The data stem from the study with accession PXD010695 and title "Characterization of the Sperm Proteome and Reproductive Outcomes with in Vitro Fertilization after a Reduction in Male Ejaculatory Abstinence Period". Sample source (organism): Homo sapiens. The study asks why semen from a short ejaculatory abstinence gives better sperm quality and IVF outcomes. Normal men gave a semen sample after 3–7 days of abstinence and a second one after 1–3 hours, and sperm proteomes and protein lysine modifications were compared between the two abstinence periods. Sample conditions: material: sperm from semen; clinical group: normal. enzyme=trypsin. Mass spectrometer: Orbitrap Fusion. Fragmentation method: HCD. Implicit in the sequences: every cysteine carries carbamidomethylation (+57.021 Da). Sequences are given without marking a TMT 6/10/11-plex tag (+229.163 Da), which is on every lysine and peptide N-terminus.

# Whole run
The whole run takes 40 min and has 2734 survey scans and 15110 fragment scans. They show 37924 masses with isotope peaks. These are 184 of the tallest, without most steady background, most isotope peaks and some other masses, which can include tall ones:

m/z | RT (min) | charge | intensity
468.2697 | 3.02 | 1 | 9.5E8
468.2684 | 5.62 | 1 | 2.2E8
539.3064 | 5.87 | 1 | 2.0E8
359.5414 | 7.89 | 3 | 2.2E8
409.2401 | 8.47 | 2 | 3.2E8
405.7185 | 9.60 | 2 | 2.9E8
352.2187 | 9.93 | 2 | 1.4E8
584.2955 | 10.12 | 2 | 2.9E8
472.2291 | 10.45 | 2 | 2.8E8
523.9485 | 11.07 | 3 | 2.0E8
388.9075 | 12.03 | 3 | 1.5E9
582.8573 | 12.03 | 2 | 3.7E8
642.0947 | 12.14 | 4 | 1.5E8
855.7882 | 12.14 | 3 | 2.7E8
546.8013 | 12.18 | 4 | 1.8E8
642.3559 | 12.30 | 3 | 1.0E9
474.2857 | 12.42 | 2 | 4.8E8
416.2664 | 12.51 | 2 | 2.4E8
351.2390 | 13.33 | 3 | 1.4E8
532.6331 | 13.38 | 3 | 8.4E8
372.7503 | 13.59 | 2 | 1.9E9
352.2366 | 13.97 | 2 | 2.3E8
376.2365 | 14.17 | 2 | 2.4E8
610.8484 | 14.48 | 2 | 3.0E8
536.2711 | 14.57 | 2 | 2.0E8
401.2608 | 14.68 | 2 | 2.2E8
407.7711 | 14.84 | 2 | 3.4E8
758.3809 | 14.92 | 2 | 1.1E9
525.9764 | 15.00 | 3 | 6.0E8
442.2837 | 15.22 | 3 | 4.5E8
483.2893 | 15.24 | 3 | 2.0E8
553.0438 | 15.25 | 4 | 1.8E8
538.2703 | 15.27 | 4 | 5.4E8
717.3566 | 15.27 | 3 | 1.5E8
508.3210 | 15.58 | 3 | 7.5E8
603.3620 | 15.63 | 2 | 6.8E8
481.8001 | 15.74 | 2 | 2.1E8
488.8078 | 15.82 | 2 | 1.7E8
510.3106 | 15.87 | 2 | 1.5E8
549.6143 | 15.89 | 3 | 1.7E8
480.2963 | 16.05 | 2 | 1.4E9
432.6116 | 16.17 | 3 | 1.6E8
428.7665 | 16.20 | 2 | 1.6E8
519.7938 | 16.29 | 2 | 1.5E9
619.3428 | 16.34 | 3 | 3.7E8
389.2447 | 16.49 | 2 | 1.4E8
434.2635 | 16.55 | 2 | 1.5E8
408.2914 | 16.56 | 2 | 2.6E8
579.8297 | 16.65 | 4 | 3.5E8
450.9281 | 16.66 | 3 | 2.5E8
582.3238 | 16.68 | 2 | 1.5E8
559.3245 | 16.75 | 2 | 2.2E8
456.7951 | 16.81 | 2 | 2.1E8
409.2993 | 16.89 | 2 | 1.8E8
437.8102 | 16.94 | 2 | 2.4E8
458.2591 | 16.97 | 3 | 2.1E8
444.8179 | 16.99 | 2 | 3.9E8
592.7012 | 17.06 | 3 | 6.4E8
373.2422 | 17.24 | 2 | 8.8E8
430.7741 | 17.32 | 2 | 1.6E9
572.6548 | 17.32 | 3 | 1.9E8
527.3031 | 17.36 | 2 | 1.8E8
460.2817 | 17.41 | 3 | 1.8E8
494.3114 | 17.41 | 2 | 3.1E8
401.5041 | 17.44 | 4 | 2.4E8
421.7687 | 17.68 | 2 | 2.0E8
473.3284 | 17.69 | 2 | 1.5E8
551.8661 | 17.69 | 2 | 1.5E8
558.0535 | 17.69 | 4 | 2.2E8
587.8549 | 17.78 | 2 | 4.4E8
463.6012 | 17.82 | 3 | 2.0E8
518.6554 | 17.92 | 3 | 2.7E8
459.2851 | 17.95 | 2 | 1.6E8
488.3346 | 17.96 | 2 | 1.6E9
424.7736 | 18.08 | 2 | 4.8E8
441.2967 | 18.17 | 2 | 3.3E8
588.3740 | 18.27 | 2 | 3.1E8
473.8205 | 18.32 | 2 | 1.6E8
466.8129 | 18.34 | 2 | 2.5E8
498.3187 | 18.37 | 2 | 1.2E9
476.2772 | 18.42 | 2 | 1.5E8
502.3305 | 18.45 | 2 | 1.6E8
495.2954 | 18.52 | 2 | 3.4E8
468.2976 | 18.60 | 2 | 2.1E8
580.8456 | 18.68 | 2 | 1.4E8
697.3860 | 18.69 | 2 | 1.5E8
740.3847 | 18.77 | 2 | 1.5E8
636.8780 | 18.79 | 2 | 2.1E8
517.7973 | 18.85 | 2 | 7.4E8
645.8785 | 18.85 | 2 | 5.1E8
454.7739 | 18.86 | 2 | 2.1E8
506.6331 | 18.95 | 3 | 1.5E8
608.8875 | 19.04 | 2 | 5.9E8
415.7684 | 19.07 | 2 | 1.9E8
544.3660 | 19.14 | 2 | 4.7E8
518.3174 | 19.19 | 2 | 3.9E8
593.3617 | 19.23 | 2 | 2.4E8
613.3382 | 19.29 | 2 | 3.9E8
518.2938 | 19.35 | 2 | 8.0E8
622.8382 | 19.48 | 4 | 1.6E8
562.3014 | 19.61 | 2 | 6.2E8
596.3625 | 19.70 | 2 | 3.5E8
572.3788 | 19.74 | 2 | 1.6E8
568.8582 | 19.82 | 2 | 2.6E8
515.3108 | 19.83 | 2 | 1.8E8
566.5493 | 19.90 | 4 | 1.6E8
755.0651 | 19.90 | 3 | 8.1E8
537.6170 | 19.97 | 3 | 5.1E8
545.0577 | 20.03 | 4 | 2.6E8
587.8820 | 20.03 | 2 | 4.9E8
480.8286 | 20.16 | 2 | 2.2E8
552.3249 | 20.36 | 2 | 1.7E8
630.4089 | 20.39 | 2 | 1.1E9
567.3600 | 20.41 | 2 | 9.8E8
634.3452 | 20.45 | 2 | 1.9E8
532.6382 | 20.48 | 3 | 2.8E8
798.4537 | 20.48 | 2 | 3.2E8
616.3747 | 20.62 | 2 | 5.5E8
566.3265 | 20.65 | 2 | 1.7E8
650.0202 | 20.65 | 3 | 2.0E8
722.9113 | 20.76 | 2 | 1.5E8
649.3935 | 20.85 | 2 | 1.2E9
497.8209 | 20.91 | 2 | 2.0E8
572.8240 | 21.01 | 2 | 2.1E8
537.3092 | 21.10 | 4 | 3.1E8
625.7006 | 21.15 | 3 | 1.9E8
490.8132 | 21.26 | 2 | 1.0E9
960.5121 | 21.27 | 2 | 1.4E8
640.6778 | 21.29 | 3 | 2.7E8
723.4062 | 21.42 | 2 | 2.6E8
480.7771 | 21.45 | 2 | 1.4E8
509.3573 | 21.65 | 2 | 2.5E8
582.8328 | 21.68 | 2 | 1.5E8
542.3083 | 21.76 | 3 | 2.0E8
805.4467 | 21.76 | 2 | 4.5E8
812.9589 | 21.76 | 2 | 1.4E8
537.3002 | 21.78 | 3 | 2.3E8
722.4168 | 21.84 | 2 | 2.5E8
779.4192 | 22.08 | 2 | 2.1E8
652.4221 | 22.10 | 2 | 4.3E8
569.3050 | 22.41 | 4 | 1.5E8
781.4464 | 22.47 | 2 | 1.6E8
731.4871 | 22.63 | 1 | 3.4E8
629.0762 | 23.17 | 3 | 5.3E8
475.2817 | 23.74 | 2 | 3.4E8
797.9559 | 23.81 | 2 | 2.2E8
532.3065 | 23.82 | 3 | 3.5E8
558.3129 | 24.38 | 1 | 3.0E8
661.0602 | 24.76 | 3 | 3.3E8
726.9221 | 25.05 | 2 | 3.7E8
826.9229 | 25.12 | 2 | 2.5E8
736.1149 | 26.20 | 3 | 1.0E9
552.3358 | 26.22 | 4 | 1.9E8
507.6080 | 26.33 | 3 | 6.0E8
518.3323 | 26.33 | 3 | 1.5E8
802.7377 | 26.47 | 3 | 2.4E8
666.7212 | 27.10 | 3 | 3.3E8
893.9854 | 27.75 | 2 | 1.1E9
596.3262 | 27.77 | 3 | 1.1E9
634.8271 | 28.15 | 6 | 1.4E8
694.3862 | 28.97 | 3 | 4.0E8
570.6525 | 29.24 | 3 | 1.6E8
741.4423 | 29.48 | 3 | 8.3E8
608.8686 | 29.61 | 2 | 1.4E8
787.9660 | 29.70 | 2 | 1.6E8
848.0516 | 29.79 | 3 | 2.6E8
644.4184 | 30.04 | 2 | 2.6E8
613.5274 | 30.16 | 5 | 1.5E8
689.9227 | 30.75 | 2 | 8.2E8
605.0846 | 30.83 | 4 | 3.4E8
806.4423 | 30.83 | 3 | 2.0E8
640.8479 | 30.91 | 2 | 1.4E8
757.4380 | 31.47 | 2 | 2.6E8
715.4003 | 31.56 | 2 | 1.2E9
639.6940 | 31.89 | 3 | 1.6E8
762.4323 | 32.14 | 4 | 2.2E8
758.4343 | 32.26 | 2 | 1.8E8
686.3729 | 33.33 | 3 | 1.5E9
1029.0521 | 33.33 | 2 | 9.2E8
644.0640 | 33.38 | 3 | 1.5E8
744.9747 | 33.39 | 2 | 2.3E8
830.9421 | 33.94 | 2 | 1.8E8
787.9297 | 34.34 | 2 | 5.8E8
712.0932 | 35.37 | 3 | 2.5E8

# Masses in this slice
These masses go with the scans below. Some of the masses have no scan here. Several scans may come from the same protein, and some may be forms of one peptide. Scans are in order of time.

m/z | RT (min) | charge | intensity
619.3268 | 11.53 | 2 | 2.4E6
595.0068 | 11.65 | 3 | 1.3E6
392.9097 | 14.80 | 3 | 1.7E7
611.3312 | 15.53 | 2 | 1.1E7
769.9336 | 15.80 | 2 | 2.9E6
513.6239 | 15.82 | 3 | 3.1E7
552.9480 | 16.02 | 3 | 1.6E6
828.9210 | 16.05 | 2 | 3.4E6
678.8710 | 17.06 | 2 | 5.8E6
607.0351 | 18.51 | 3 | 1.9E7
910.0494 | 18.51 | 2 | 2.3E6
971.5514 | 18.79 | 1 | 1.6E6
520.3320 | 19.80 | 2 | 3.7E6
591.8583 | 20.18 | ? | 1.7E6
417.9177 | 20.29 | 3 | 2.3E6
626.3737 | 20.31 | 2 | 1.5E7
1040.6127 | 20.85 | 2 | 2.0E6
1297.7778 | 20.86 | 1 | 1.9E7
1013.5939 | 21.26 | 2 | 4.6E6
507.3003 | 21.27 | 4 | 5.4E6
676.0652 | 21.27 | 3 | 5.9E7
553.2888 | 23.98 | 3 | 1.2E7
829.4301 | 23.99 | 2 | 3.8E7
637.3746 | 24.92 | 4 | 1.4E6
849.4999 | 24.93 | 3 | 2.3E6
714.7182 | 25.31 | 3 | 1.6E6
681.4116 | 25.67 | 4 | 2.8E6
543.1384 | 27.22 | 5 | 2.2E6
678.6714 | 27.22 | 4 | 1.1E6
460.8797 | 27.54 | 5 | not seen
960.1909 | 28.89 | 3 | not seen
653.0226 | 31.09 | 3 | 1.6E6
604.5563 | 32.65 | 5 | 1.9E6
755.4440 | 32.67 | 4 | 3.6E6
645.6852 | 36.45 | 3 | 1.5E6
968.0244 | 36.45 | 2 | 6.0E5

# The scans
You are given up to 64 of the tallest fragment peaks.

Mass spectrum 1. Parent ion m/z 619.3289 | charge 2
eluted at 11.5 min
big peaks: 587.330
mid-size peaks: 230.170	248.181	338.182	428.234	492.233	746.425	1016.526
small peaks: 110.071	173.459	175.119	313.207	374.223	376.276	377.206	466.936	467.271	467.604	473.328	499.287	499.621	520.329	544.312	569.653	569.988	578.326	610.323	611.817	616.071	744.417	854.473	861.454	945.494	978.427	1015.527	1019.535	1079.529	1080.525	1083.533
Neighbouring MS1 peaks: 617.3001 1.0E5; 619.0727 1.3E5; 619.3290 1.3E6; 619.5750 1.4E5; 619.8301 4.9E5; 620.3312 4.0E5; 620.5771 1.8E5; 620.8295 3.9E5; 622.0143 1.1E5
Peak assignments:
  376.276 y1+
  520.329 y3+
  746.425 y5+
  861.454 y6+
  377.206 b1+
  492.233 b2+
  428.234 b2-CH4SO+
  587.330 parent-CH4SO++
  610.323 parent-H2O++
  230.170 whole tag
Assignment: M[Oxidation]DPEGSK, 98%

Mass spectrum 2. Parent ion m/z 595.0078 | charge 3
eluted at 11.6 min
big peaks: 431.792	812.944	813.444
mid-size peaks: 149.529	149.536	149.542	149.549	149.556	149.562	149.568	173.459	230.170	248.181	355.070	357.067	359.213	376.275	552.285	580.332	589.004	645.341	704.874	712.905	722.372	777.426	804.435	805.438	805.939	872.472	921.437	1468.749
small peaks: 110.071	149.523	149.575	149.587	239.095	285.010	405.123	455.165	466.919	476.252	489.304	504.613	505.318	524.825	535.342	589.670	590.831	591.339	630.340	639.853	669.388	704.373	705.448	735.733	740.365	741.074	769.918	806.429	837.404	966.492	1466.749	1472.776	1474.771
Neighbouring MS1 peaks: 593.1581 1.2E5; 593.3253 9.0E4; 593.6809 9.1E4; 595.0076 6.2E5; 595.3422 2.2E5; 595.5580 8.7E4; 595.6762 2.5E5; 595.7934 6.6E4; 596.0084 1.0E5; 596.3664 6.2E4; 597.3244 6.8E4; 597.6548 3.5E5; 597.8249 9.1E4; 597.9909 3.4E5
Peak assignments:
  376.275 y1+
  505.318 y2+
  431.792 y3++
  489.304 y4++
  524.825 y5++
  669.388 y8++
  712.905 y9++
  359.213 b1+
  921.437 b7+
  639.853 b8++
  704.373 b9++
  589.004 parent-H2O+++
  230.170 whole tag
  704.874 b9++ isotope
Assignment: ESSTTADKEK, 99%

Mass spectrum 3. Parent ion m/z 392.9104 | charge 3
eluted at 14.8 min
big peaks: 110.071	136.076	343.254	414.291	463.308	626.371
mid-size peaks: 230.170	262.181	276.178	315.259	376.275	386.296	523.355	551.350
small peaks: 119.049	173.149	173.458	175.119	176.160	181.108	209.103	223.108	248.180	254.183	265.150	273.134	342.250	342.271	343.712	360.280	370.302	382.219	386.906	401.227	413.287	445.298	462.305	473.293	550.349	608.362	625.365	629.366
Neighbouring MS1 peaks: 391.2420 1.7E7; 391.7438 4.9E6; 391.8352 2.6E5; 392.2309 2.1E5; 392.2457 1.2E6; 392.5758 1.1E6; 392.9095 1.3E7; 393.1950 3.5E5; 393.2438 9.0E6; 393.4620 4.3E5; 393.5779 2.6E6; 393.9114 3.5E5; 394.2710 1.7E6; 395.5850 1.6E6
Peak assignments:
  376.275 y1+
  382.219 y5++
  343.254 b1+
  414.291 b2+
  315.259 a1+
  386.296 a2+
  386.906 parent-H2O+++
  230.170 whole tag
Assignment: IACGLGK, 80%

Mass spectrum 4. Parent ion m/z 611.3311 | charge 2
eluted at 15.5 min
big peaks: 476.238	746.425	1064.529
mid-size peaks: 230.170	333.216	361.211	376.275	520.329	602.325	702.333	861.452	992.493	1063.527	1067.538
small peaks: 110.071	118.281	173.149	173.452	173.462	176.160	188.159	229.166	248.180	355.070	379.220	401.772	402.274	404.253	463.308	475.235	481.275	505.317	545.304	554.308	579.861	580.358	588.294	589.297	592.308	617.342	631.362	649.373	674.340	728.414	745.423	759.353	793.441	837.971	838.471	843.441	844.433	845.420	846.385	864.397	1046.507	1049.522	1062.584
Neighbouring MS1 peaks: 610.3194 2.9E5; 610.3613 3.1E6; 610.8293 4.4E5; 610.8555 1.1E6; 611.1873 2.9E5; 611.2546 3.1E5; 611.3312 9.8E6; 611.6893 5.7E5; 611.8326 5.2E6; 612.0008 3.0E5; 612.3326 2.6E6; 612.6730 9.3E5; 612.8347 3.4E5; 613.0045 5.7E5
Compared with scan 1, the neutral mass is about 16.00 Da lighter. Recurring here: scan 1's y1+, y3+, y5+ and y6+. Shifted by that mass: that scan's b1+ to 361.211, b2+ to 476.238.
Peak assignments:
  376.275 y1+
  463.308 y2+
  520.329 y3+
  649.373 y4+
  746.425 y5+
  861.452 y6+
  361.211 b1+
  476.238 b2+
  702.333 b4+
  759.353 b5+
  846.385 b6+
  631.362 y4-H2O+
  728.414 y5-H2O+
  843.441 y6-H2O+
  844.433 y6-NH3+
  333.216 a1+
  674.340 a4+
  602.325 parent-H2O++
  230.170 whole tag
Assignment: MDPEGSK, 99%

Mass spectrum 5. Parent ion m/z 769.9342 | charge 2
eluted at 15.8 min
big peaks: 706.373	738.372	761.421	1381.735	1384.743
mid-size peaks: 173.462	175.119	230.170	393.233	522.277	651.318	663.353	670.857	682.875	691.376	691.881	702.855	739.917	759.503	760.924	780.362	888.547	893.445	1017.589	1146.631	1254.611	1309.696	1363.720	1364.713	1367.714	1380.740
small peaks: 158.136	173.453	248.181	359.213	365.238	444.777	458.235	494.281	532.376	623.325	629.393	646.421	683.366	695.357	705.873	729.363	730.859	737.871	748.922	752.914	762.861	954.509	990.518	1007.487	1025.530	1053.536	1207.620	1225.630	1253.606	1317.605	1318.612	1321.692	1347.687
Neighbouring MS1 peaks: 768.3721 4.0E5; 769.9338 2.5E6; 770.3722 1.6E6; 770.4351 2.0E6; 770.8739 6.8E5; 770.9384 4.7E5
Peak assignments:
  175.119 y1+
  532.376 y2+
  646.421 y3+
  759.503 y4+
  888.547 y5+
  444.777 y5++
  1017.589 y6+
  1146.631 y7+
  393.233 b1+
  522.277 b2+
  651.318 b3+
  780.362 b4+
  893.445 b5+
  1007.487 b6+
  682.875 b7++
  629.393 y3-NH3+
  365.238 a1+
  494.281 a2+
  623.325 a3+
  760.924 parent-H2O++
  761.421 parent-NH3++
  230.170 whole tag
Assignment: YEEEINKR, 99%

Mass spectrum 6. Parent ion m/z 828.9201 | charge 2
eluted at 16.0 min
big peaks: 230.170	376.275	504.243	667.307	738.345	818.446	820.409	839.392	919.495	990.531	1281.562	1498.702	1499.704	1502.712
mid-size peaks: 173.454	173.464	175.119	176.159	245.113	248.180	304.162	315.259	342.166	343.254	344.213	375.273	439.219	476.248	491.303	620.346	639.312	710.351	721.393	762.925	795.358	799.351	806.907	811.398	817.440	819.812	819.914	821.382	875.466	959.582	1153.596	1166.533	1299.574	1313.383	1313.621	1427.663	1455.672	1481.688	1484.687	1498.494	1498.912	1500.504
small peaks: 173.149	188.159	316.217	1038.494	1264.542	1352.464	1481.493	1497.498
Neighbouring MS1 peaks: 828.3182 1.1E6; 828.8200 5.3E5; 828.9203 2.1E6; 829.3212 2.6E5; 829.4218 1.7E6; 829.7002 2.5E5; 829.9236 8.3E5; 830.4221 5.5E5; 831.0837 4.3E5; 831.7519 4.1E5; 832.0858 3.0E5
Peak assignments:
  376.275 y1+
  491.303 y2+
  620.346 y3+
  721.393 y4+
  818.446 y5+
  919.495 y6+
  990.531 y7+
  1153.596 y8+
  1313.621 y9+
  344.213 b1+
  504.243 b2+
  667.307 b3+
  738.345 b4+
  839.392 b5+
  1166.533 b8+
  1281.562 b9+
  821.382 b5-H2O+
  1264.542 b9-NH3+
  316.217 a1+
  476.248 a2+
  639.312 a3+
  710.351 a4+
  811.398 a5+
  819.914 parent-H2O++
  820.409 parent-NH3++
  230.170 whole tag
Assignment: NCYATPTEDK, 99%

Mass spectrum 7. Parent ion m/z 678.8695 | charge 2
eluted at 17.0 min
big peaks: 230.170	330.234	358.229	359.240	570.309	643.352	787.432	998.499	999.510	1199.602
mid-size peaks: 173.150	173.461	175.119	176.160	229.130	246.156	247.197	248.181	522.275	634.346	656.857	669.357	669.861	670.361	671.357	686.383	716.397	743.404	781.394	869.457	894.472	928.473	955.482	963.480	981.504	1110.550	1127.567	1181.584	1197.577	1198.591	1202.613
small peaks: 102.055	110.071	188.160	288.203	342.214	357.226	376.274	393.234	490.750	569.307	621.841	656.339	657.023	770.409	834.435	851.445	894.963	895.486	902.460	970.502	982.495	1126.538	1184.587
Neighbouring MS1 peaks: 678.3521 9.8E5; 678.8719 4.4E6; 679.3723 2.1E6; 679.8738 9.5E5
Peak assignments:
  246.156 y2+
  359.240 y3+
  686.383 y6+
  787.432 y7+
  902.460 y8+
  999.510 y9+
  358.229 b1+
  570.309 b3+
  671.357 b4+
  869.457 b6+
  998.499 b7+
  634.346 b9++
  229.130 y2-NH3+
  342.214 y3-NH3+
  669.357 y6-NH3+
  770.409 y7-NH3+
  981.504 y9-H2O+
  851.445 b6-H2O+
  330.234 a1+
  970.502 a7+
  669.861 parent-H2O++
  670.361 parent-NH3++
  102.055 immonium E
  230.170 whole tag
Assignment: QPDTPTELRA, 99%
Further peaks fit a co-eluting peptide: YETTGLSEAR (2+, m/z 678.36): y1+ 175.119, b2+ 522.275, b5+ 781.394, y8+ 834.435, b6+ 894.472, y9+ 963.480, b8+ 1110.550, b9+ 1181.584

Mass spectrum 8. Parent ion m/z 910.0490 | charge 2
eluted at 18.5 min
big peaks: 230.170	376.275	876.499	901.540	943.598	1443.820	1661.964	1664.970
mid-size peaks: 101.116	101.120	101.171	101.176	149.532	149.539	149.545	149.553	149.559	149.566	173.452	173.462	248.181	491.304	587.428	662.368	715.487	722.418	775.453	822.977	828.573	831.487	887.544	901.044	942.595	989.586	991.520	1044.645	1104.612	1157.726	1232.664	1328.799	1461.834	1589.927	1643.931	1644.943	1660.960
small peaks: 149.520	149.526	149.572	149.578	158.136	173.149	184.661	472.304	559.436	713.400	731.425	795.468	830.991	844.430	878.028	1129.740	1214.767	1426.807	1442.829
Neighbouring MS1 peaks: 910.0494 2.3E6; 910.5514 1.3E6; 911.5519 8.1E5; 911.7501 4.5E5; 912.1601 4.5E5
Peak assignments:
  376.275 y1+
  491.304 y2+
  662.368 y4+
  775.453 y5+
  876.499 y6+
  991.520 y7+
  1104.612 y8+
  1232.664 y9+
  587.428 b1+
  715.487 b2+
  828.573 b3+
  943.598 b4+
  1044.645 b5+
  1157.726 b6+
  1328.799 b8+
  1443.820 b9+
  722.418 b9++
  1426.807 b9-NH3+
  713.400 b9-H2O++
  559.436 a1+
  1129.740 a6+
  901.044 parent-H2O++
  901.540 parent-NH3++
  230.170 whole tag
Assignment: KQLDTLGNDK, 99%

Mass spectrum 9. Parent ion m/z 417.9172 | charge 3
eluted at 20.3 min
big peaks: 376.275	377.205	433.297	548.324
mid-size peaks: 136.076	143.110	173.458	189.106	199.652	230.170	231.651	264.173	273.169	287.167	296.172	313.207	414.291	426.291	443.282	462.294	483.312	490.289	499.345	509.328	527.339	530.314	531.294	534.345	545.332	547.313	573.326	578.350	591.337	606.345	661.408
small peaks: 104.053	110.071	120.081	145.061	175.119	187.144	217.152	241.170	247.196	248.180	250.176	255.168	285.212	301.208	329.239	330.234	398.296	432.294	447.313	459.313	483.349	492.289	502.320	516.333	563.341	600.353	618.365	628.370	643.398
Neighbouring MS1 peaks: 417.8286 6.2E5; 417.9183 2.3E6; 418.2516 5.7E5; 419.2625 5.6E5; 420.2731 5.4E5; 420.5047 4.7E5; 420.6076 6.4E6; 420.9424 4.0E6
Peak assignments:
  376.275 y1+
  433.297 y2+
  217.152 y2++
  548.324 y3+
  661.408 y4+
  377.205 b1+
  490.289 b2+
  591.337 b3+
  530.314 y3-H2O+
  531.294 y3-NH3+
  643.398 y4-H2O+
  426.291 b2-CH4SO+
  527.339 b3-CH4SO+
  573.326 b3-H2O+
  462.294 a2+
  563.341 a3+
  104.053 immonium M
  230.170 whole tag
Assignment: M[Oxidation]ITIDGK, 99%

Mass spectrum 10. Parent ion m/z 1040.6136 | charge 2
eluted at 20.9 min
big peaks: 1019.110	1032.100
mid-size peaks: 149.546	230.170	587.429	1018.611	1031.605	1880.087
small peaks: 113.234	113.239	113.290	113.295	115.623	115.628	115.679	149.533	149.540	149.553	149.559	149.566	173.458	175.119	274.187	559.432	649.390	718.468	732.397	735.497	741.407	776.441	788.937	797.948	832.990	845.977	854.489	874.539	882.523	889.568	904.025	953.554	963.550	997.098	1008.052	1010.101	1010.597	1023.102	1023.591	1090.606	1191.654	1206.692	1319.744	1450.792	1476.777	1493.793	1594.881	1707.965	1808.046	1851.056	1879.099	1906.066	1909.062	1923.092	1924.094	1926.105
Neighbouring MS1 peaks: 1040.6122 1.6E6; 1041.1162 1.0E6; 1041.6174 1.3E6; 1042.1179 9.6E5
Peak assignments: none
Assignment: unassigned

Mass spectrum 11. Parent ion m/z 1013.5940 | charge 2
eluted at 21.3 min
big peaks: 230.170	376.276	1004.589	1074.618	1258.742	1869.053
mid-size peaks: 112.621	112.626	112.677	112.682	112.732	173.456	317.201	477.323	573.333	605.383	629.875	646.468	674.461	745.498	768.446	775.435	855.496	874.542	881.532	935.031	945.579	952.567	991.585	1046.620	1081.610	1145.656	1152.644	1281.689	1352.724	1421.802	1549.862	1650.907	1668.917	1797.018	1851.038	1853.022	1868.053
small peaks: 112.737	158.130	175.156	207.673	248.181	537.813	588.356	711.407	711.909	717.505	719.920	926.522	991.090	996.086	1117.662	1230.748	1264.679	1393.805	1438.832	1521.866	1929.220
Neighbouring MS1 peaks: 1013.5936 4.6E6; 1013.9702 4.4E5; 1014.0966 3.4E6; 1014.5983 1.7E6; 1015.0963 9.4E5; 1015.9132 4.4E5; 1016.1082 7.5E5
Peak assignments:
  376.276 y1+
  477.323 y2+
  605.383 y3+
  768.446 y4+
  881.532 y5+
  952.567 y6+
  1081.610 y7+
  1152.644 y8+
  1281.689 y9+
  1352.724 y10+
  855.496 y11++
  317.201 b1+
  674.461 b2+
  745.498 b3+
  874.542 b4+
  945.579 b5+
  1074.618 b6+
  537.813 b6++
  1145.656 b7+
  573.333 b7++
  1258.742 b8+
  629.875 b8++
  1421.802 b9+
  711.407 b9++
  1549.862 b10+
  775.435 b10++
  1650.907 b11+
  588.356 y3-NH3+
  646.468 a2+
  717.505 a3+
  1046.620 a6+
  1117.662 a7+
  1230.748 a8+
  1393.805 a9+
  1521.866 a10+
  1004.589 parent-H2O++
  230.170 whole tag
  711.909 b9++ isotope
Assignment: SKAEAEALYQTK, 99%

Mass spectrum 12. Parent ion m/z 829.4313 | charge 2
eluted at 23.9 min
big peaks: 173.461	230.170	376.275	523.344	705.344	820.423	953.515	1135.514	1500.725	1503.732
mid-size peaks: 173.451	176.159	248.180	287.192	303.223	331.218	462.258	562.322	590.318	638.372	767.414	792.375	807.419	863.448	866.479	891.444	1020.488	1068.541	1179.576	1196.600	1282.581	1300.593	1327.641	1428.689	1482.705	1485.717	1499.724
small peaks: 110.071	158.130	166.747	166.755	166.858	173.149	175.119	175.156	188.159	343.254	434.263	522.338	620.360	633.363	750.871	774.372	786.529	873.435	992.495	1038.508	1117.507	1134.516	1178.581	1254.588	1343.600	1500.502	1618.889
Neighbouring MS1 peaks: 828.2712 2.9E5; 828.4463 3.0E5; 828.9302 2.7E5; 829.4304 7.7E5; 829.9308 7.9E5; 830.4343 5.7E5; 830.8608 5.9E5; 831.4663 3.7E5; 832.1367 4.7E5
Peak assignments:
  376.275 y1+
  523.344 y2+
  638.372 y3+
  767.414 y4+
  866.479 y5+
  953.515 y6+
  1068.541 y7+
  1196.600 y8+
  1327.641 y9+
  331.218 b1+
  462.258 b2+
  590.318 b3+
  705.344 b4+
  792.375 b5+
  891.444 b6+
  1020.488 b7+
  1135.514 b8+
  1282.581 b9+
  620.360 y3-H2O+
  1178.581 y8-H2O+
  1179.576 y8-NH3+
  774.372 b5-H2O+
  873.435 b6-H2O+
  1117.507 b8-H2O+
  303.223 a1+
  434.263 a2+
  562.322 a3+
  863.448 a6+
  992.495 a7+
  1254.588 a9+
  820.423 parent-H2O++
  230.170 whole tag
Assignment: TMQDSVEDFK, 99%

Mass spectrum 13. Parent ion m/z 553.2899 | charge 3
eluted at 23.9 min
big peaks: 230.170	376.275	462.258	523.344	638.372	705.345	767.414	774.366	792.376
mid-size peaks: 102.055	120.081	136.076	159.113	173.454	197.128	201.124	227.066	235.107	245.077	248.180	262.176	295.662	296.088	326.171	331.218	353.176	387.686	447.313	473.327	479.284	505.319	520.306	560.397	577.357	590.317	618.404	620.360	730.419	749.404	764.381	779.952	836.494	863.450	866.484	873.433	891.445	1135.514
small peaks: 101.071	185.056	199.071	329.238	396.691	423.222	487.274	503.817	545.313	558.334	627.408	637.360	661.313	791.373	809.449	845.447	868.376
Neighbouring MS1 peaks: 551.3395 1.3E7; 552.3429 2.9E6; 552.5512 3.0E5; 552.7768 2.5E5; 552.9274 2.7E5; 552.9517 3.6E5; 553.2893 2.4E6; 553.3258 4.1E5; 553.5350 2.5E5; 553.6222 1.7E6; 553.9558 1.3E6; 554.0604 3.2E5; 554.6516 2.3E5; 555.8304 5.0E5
The same neutral mass as scan 12, at another charge and at about the same time. The peaks in common include scan 12's b5+, b6+, b8+, y1+, y2+, y3+, y4+ and y5+.
Peak assignments:
  376.275 y1+
  523.344 y2+
  262.176 y2++
  638.372 y3+
  767.414 y4+
  866.484 y5+
  331.218 b1+
  462.258 b2+
  590.317 b3+
  705.345 b4+
  792.376 b5+
  891.445 b6+
  1135.514 b8+
  620.360 y3-H2O+
  749.404 y4-H2O+
  774.366 b5-H2O+
  873.433 b6-H2O+
  764.381 a5+
  863.450 a6+
  227.066 int. ED-H2O
  245.077 int. ED
  101.071 immonium Q
  102.055 immonium E
  120.081 immonium F
  230.170 whole tag
Assignment: TMQDSVEDFK, 99%

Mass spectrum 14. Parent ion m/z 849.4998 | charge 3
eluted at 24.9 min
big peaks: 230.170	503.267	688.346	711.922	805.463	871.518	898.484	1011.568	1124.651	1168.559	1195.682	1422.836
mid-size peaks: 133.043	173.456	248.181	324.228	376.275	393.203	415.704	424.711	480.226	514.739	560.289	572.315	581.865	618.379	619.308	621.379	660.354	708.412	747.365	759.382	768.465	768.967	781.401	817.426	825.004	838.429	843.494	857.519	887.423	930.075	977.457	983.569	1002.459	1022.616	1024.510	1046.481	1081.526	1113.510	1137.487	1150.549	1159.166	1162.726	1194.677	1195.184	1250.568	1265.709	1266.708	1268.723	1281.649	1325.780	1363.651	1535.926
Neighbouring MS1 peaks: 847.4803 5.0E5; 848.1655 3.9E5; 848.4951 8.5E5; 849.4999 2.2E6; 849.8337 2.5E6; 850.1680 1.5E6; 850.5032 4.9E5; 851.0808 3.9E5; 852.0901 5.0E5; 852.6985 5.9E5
Peak assignments:
  376.275 y1+
  621.379 y4+
  708.412 y5+
  805.463 y6+
  1162.726 y7+
  581.865 y7++
  1325.780 y8+
  1422.836 y9+
  711.922 y9++
  1535.926 y10+
  768.465 y10++
  825.004 y11++
  930.075 y13++
  1022.616 y15++
  503.267 b3+
  560.289 b4+
  688.346 b5+
  898.484 b7+
  1011.568 b8+
  1124.651 b9+
  871.518 b12++
  660.354 a5+
  983.569 a8+
  843.494 parent-H2O+++
  324.228 int. PLL
  618.379 int. PYK
  230.170 whole tag
  768.967 y10++ isotope
Assignment: GTDGQPLLLPYKPSGSTK, 99%

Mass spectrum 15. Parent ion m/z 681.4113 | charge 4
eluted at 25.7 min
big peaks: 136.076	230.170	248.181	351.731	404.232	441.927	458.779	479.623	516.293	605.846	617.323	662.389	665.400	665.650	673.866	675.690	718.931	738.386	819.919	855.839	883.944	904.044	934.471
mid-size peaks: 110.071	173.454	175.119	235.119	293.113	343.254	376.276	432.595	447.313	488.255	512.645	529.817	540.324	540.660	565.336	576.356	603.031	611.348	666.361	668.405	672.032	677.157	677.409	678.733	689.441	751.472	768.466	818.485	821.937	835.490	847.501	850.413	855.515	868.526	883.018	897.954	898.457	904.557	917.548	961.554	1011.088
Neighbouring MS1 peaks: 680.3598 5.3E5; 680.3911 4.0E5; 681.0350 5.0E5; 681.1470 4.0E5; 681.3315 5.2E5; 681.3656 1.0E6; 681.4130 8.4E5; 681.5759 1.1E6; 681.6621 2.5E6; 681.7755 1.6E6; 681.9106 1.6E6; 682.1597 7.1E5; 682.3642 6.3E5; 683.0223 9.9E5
Peak assignments:
  376.276 y1+
  447.313 y2+
  576.356 y3+
  689.441 y4+
  818.485 y5+
  917.548 y6+
  751.472 y9++
  868.526 y11++
  904.044 y12++
  603.031 y12+++
  961.554 y13++
  1011.088 y14++
  351.731 b2++
  458.779 b4++
  529.817 b6++
  611.348 b7++
  678.733 b12+++
  677.157 parent-NH3++++
  136.076 immonium Y
  230.170 whole tag
  677.409 parent-NH3++++ isotope
Assignment: KDVDAAYLNKVELEAK, 99%

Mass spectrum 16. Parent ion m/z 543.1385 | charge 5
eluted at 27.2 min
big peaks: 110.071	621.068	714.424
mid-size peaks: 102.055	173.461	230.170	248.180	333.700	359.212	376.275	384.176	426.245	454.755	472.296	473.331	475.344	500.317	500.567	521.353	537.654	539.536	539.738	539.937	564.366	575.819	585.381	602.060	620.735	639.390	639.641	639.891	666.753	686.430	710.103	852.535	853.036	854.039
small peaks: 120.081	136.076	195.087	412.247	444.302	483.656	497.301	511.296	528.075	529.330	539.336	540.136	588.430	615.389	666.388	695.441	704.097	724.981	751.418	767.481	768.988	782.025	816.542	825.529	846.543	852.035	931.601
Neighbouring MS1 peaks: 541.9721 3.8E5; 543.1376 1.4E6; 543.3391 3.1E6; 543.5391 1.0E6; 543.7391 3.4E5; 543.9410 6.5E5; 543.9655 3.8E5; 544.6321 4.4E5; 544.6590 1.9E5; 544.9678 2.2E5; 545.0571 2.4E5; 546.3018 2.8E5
Peak assignments:
  376.275 y1+
  473.331 y2+
  724.981 y6++
  483.656 y6+++
  521.353 y7+++
  564.366 y8+++
  602.060 y9+++
  621.068 y10+++
  666.753 y11+++
  359.212 b1+
  472.296 b2+
  585.381 b3+
  714.424 b4+
  426.245 b5++
  454.755 b6++
  511.296 b7++
  575.819 b8++
  444.302 a2+
  686.430 a4+
  539.536 parent-H2O^5
  539.738 parent-NH3^5
  195.087 int. HG
  102.055 immonium E
  110.071 immonium H
  120.081 immonium F
  230.170 whole tag
  539.937 parent-NH3^5 isotope
  540.136 parent-NH3^5 2nd isotope
Assignment: EIIEHGIELFNKKPK, 99%

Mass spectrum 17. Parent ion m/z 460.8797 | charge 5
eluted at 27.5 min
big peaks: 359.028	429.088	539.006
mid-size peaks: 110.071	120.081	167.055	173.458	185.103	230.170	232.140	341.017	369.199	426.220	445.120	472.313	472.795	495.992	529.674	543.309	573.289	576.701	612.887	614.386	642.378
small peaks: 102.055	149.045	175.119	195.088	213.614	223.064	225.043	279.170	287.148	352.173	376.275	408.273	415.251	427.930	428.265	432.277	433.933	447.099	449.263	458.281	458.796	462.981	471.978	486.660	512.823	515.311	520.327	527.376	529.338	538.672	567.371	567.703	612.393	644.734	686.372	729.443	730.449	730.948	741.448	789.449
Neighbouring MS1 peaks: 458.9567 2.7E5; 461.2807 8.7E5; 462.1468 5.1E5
Peak assignments:
  175.119 y1+
  232.140 y2+
  369.199 y3+
  185.103 y3++
  426.220 y4+
  213.614 y4++
  573.289 y5+
  287.148 y5++
  686.372 y6+
  408.273 b3++
  472.795 b4++
  529.338 b5++
  472.313 b6+++
  495.992 b7+++
  539.006 b8+++
  576.701 b9+++
  644.734 b11+++
  352.173 y3-NH3+
  520.327 b5-H2O++
  102.055 immonium E
  110.071 immonium H
  120.081 immonium F
  230.170 whole tag
Assignment: KVEEIKAELFGHGR, 99%

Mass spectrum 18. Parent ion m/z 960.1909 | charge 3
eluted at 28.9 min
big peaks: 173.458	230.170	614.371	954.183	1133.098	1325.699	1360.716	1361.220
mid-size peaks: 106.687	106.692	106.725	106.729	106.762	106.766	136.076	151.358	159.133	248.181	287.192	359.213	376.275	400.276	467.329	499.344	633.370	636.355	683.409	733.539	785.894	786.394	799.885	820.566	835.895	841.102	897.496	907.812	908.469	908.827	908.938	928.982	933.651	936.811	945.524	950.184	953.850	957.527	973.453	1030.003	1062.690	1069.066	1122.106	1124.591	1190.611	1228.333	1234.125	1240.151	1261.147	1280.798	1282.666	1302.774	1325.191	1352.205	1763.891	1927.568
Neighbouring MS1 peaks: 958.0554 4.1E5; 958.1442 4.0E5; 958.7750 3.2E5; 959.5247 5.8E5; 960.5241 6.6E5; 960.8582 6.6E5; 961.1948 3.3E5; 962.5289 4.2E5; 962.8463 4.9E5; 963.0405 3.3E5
Peak assignments:
  376.275 y1+
  733.539 y2+
  820.566 y3+
  933.651 y4+
  467.329 y4++
  1062.690 y5+
  1280.798 y7+
  897.496 y11++
  1069.066 y14++
  1133.098 y15++
  1190.611 y16++
  1240.151 y17++
  287.192 b1+
  400.276 b2+
  499.344 b3+
  614.371 b4+
  957.527 b7+
  1124.591 y15-NH3++
  954.183 parent-H2O+++
  136.076 immonium Y
  230.170 whole tag
Assignment: GIVDQSQQAYQEAFEISKK + a sodium ion in place of a proton (+21.982 Da) (site open), 90%

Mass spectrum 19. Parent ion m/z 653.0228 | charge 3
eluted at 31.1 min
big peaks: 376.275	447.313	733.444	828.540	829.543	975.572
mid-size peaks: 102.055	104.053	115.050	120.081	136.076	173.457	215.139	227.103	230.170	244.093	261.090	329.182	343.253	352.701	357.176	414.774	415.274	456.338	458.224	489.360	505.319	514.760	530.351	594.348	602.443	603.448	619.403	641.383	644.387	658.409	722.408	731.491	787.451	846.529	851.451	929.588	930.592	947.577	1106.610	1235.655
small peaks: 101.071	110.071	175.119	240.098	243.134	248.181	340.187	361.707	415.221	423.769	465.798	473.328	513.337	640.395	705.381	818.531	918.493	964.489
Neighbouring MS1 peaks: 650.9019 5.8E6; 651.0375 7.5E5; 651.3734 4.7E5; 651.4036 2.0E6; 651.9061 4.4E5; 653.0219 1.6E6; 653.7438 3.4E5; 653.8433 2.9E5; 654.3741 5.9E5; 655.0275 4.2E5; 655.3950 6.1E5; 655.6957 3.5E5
Peak assignments:
  376.275 y1+
  447.313 y2+
  594.348 y3+
  722.408 y4+
  361.707 y4++
  851.451 y5+
  343.253 b1+
  456.338 b2+
  619.403 b3+
  733.444 b4+
  846.529 b5+
  975.572 b6+
  1106.610 b7+
  1235.655 b8+
  530.351 y3-CH4SO+
  658.409 y4-CH4SO+
  705.381 y4-NH3+
  787.451 y5-CH4SO+
  918.493 y6-CH4SO+
  818.531 a5+
  947.577 a6+
  357.176 int. NLE
  101.071 immonium Q
  102.055 immonium E
  104.053 immonium M
  136.076 immonium Y
  230.170 whole tag
Assignment: LLYNLEMEQM[Oxidation]AK, 99%

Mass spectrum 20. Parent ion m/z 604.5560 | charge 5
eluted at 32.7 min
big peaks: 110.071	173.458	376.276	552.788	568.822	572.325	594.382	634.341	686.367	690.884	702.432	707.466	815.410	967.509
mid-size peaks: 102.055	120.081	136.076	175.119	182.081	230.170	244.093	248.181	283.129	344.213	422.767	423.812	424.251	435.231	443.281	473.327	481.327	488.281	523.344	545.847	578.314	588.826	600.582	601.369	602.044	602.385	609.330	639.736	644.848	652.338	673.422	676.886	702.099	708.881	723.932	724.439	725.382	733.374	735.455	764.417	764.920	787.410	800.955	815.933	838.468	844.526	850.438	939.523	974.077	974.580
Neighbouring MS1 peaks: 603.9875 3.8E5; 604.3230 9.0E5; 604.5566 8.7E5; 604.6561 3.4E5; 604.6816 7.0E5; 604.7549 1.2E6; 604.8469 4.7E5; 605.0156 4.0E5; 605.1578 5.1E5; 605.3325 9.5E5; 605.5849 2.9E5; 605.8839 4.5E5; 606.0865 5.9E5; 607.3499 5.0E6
Peak assignments:
  376.276 y1+
  423.812 y3++
  481.327 y4++
  545.847 y5++
  602.385 y6++
  723.932 y8++
  602.044 y9+++
  639.736 y10+++
  673.422 y11+++
  702.432 y12+++
  735.455 y13+++
  344.213 b1+
  443.281 b2+
  572.325 b3+
  686.367 b4+
  815.410 b5+
  787.410 a5+
  102.055 immonium E
  230.170 whole tag
  724.439 y8++ isotope
Assignment: NVENEVSTLKDQLEDLKK, 99%

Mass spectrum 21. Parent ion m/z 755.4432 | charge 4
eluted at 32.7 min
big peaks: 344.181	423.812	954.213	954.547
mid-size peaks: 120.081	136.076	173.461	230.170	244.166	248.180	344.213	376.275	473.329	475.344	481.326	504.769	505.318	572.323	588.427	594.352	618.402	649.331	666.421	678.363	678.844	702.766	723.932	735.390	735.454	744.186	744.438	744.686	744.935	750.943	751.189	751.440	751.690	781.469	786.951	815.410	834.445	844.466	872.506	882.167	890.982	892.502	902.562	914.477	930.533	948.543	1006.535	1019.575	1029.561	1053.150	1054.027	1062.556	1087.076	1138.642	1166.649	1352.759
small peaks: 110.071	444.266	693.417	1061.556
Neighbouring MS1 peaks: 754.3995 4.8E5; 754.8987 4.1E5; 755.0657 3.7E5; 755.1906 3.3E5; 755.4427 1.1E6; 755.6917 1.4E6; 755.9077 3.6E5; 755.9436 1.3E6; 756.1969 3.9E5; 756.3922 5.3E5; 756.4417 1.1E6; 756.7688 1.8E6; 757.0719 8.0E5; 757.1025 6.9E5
Same neutral mass as scan 20, at another charge and at about the same time. Recurring here: scan 20's b1+, b3+, b5+, y1+, y3++, y4++, y8++ and y13+++.
Peak assignments:
  376.275 y1+
  423.812 y3++
  481.326 y4++
  666.421 y7++
  723.932 y8++
  902.562 y9++
  1053.150 y12++
  735.454 y13+++
  344.213 b1+
  572.323 b3+
  815.410 b5+
  914.477 b6+
  786.951 b10++
  844.466 b11++
  1029.561 b14++
  1087.076 b15++
  750.943 parent-H2O++++
  751.189 parent-NH3++++
  230.170 whole tag
  751.440 parent-NH3++++ isotope
  751.690 parent-NH3++++ 2nd isotope
Assignment: NVENEVSTLKDQLEDLKK, 99%

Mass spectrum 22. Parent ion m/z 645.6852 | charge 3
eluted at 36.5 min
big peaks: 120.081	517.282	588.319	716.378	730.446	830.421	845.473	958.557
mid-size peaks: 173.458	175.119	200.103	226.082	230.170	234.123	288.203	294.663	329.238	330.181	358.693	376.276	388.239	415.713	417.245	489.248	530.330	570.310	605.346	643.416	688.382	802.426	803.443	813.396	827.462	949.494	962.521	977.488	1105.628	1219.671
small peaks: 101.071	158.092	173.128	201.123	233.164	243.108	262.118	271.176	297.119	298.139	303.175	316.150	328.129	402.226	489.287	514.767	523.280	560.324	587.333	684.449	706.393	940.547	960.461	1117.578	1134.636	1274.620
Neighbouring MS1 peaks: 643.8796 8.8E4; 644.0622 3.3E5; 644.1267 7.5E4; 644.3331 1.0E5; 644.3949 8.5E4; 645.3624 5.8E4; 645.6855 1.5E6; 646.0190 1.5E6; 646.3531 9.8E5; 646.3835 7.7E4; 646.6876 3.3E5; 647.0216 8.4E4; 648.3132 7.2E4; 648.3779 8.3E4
Peak assignments:
  175.119 y1+
  288.203 y2+
  417.245 y3+
  530.330 y4+
  643.416 y5+
  730.446 y6+
  845.473 y7+
  958.557 y8+
  1105.628 y9+
  1219.671 y10+
  388.239 b2+
  517.282 b3+
  588.319 b4+
  716.378 b5+
  830.421 b6+
  977.488 b7+
  158.092 y1-NH3+
  271.176 y2-NH3+
  827.462 y7-H2O+
  940.547 y8-H2O+
  570.310 b4-H2O+
  813.396 b6-NH3+
  960.461 b7-NH3+
  1274.620 b10-H2O+
  489.287 a3+
  560.324 a4+
  688.382 a5+
  802.426 a6+
  949.494 a7+
  173.128 int. SL-CO
  200.103 int. AQ
  201.123 int. SL
  234.123 int. NF-CO
  243.108 int. QN
  262.118 int. NF
  298.139 int. IDS-H2O
  316.150 int. IDS
  101.071 immonium Q
  120.081 immonium F
  230.170 whole tag
Assignment: SAEAQNFIDSLIELR, 99%

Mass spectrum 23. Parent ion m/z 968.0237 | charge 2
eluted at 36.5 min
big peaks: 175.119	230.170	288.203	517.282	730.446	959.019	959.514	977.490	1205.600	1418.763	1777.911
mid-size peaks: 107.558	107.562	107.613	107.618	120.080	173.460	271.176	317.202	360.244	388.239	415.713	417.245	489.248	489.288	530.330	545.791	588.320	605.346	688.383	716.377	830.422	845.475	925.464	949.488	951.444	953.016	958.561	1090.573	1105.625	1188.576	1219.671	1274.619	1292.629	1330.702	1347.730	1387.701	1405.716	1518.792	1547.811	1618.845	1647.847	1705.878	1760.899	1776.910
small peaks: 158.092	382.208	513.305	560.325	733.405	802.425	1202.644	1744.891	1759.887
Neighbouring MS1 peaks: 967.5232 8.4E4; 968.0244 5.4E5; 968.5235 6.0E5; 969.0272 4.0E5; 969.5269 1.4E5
The same neutral mass as scan 22, in a different charge state and at about the same time. Recurring here: scan 22's y2+, y3+, y4+, y6+, y7+, y8+, y9+ and y10+.
Peak assignments:
  175.119 y1+
  288.203 y2+
  417.245 y3+
  530.330 y4+
  730.446 y6+
  845.475 y7+
  958.561 y8+
  1105.625 y9+
  1219.671 y10+
  1347.730 y11+
  1418.763 y12+
  1547.811 y13+
  1618.845 y14+
  317.202 b1+
  388.239 b2+
  517.282 b3+
  588.320 b4+
  716.377 b5+
  830.422 b6+
  977.490 b7+
  1090.573 b8+
  1205.600 b9+
  1292.629 b10+
  1405.716 b11+
  1518.792 b12+
  1647.847 b13+
  158.092 y1-NH3+
  271.176 y2-NH3+
  513.305 y4-NH3+
  1202.644 y10-NH3+
  1330.702 y11-NH3+
  1188.576 b9-NH3+
  1274.619 b10-H2O+
  1387.701 b11-H2O+
  360.244 a2+
  489.288 a3+
  560.325 a4+
  688.383 a5+
  802.425 a6+
  949.488 a7+
  959.019 parent-H2O++
  959.514 parent-NH3++
  120.080 immonium F
  230.170 whole tag
Assignment: SAEAQNFIDSLIELR, 99%

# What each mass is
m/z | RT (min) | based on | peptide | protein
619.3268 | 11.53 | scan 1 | M[Oxidation]DPEGSK | GLOD4
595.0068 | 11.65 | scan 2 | ESSTTADKEK | MON2
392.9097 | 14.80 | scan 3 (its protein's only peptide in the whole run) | IACGLGK (uncertain) | JKAMP, if the peptide is right (rests on one peptide)
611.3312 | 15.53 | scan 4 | MDPEGSK | GLOD4
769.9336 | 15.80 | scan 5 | YEEEINKR | KRT4 (or a close relative), a contaminant
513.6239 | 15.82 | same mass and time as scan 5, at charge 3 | YEEEINKR | KRT4 (or a close relative), a contaminant
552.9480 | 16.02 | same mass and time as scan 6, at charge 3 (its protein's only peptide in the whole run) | NCYATPTEDK | GP2 (rests on one peptide)
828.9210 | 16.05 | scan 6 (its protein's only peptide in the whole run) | NCYATPTEDK | GP2 (rests on one peptide)
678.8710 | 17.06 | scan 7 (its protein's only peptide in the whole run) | QPDTPTELRA | GSTZ1 (rests on one peptide)
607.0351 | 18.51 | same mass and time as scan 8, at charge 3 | KQLDTLGNDK | KRT4 (or a close relative), a contaminant
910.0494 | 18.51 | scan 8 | KQLDTLGNDK | KRT4 (or a close relative), a contaminant
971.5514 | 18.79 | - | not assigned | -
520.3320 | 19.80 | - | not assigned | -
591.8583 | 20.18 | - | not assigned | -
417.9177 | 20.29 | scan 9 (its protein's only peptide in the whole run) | M[Oxidation]ITIDGK | RAB2A (rests on one peptide)
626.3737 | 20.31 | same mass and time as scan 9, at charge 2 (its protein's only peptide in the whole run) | M[Oxidation]ITIDGK | RAB2A (rests on one peptide)
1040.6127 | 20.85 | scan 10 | not assigned | -
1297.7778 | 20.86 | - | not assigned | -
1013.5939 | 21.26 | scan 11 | SKAEAEALYQTK | KRT4 (or a close relative), a contaminant
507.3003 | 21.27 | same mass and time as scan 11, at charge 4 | SKAEAEALYQTK | KRT4 (or a close relative), a contaminant
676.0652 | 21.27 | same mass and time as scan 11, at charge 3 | SKAEAEALYQTK | KRT4 (or a close relative), a contaminant
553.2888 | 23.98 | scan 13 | TMQDSVEDFK | KRT4 (or a close relative), a contaminant
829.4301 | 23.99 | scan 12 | TMQDSVEDFK | KRT4 (or a close relative), a contaminant
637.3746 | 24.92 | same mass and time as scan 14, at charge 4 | GTDGQPLLLPYKPSGSTK | ALMS1
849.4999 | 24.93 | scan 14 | GTDGQPLLLPYKPSGSTK | ALMS1
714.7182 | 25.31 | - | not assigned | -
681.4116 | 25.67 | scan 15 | KDVDAAYLNKVELEAK | KRT4 (or a close relative), a contaminant
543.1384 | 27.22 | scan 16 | EIIEHGIELFNKKPK | ARFGEF2
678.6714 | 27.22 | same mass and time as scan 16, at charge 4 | EIIEHGIELFNKKPK | ARFGEF2
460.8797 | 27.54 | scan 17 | KVEEIKAELFGHGR | ALMS1
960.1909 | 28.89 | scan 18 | GIVDQSQQAYQEAFEISKK with a sodium ion in place of a proton (+21.982 Da); the site is not settled | YWHAZ
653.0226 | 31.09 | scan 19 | LLYNLEMEQM[Oxidation]AK | ARFGEF2 (or a close relative)
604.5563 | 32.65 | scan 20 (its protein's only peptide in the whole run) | NVENEVSTLKDQLEDLKK | ROCK1 (rests on one peptide)
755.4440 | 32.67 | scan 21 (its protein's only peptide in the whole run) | NVENEVSTLKDQLEDLKK | ROCK1 (rests on one peptide)
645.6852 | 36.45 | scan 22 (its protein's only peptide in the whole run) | SAEAQNFIDSLIELR | IQCD (rests on one peptide)
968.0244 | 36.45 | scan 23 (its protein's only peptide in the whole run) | SAEAQNFIDSLIELR | IQCD (rests on one peptide)

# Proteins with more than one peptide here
- Scans 5, 8, 11, 12, 13 and 15: 5 peptides of Keratin, type II cytoskeletal 4 (KRT4, P19013), a common contaminant. These scans cover residues 197-206, 215-224, 227-234, 246-261 and 322-333 of its 520 residues. 2 of the peptides could also come from a close relative.
- Scans 14 and 17: 2 peptides of Centrosome-associated protein ALMS1 (ALMS1, Q8TCU4). These scans cover residues 2539-2552 and 3258-3275 of its 4168 residues.
- Scans 16 and 19: 2 peptides of Brefeldin A-inhibited guanine nucleotide-exchange protein 2 (ARFGEF2, Q9Y6D5). These scans cover residues 645-659 and 854-865 of its 1785 residues. 1 of the peptides could also come from a close relative.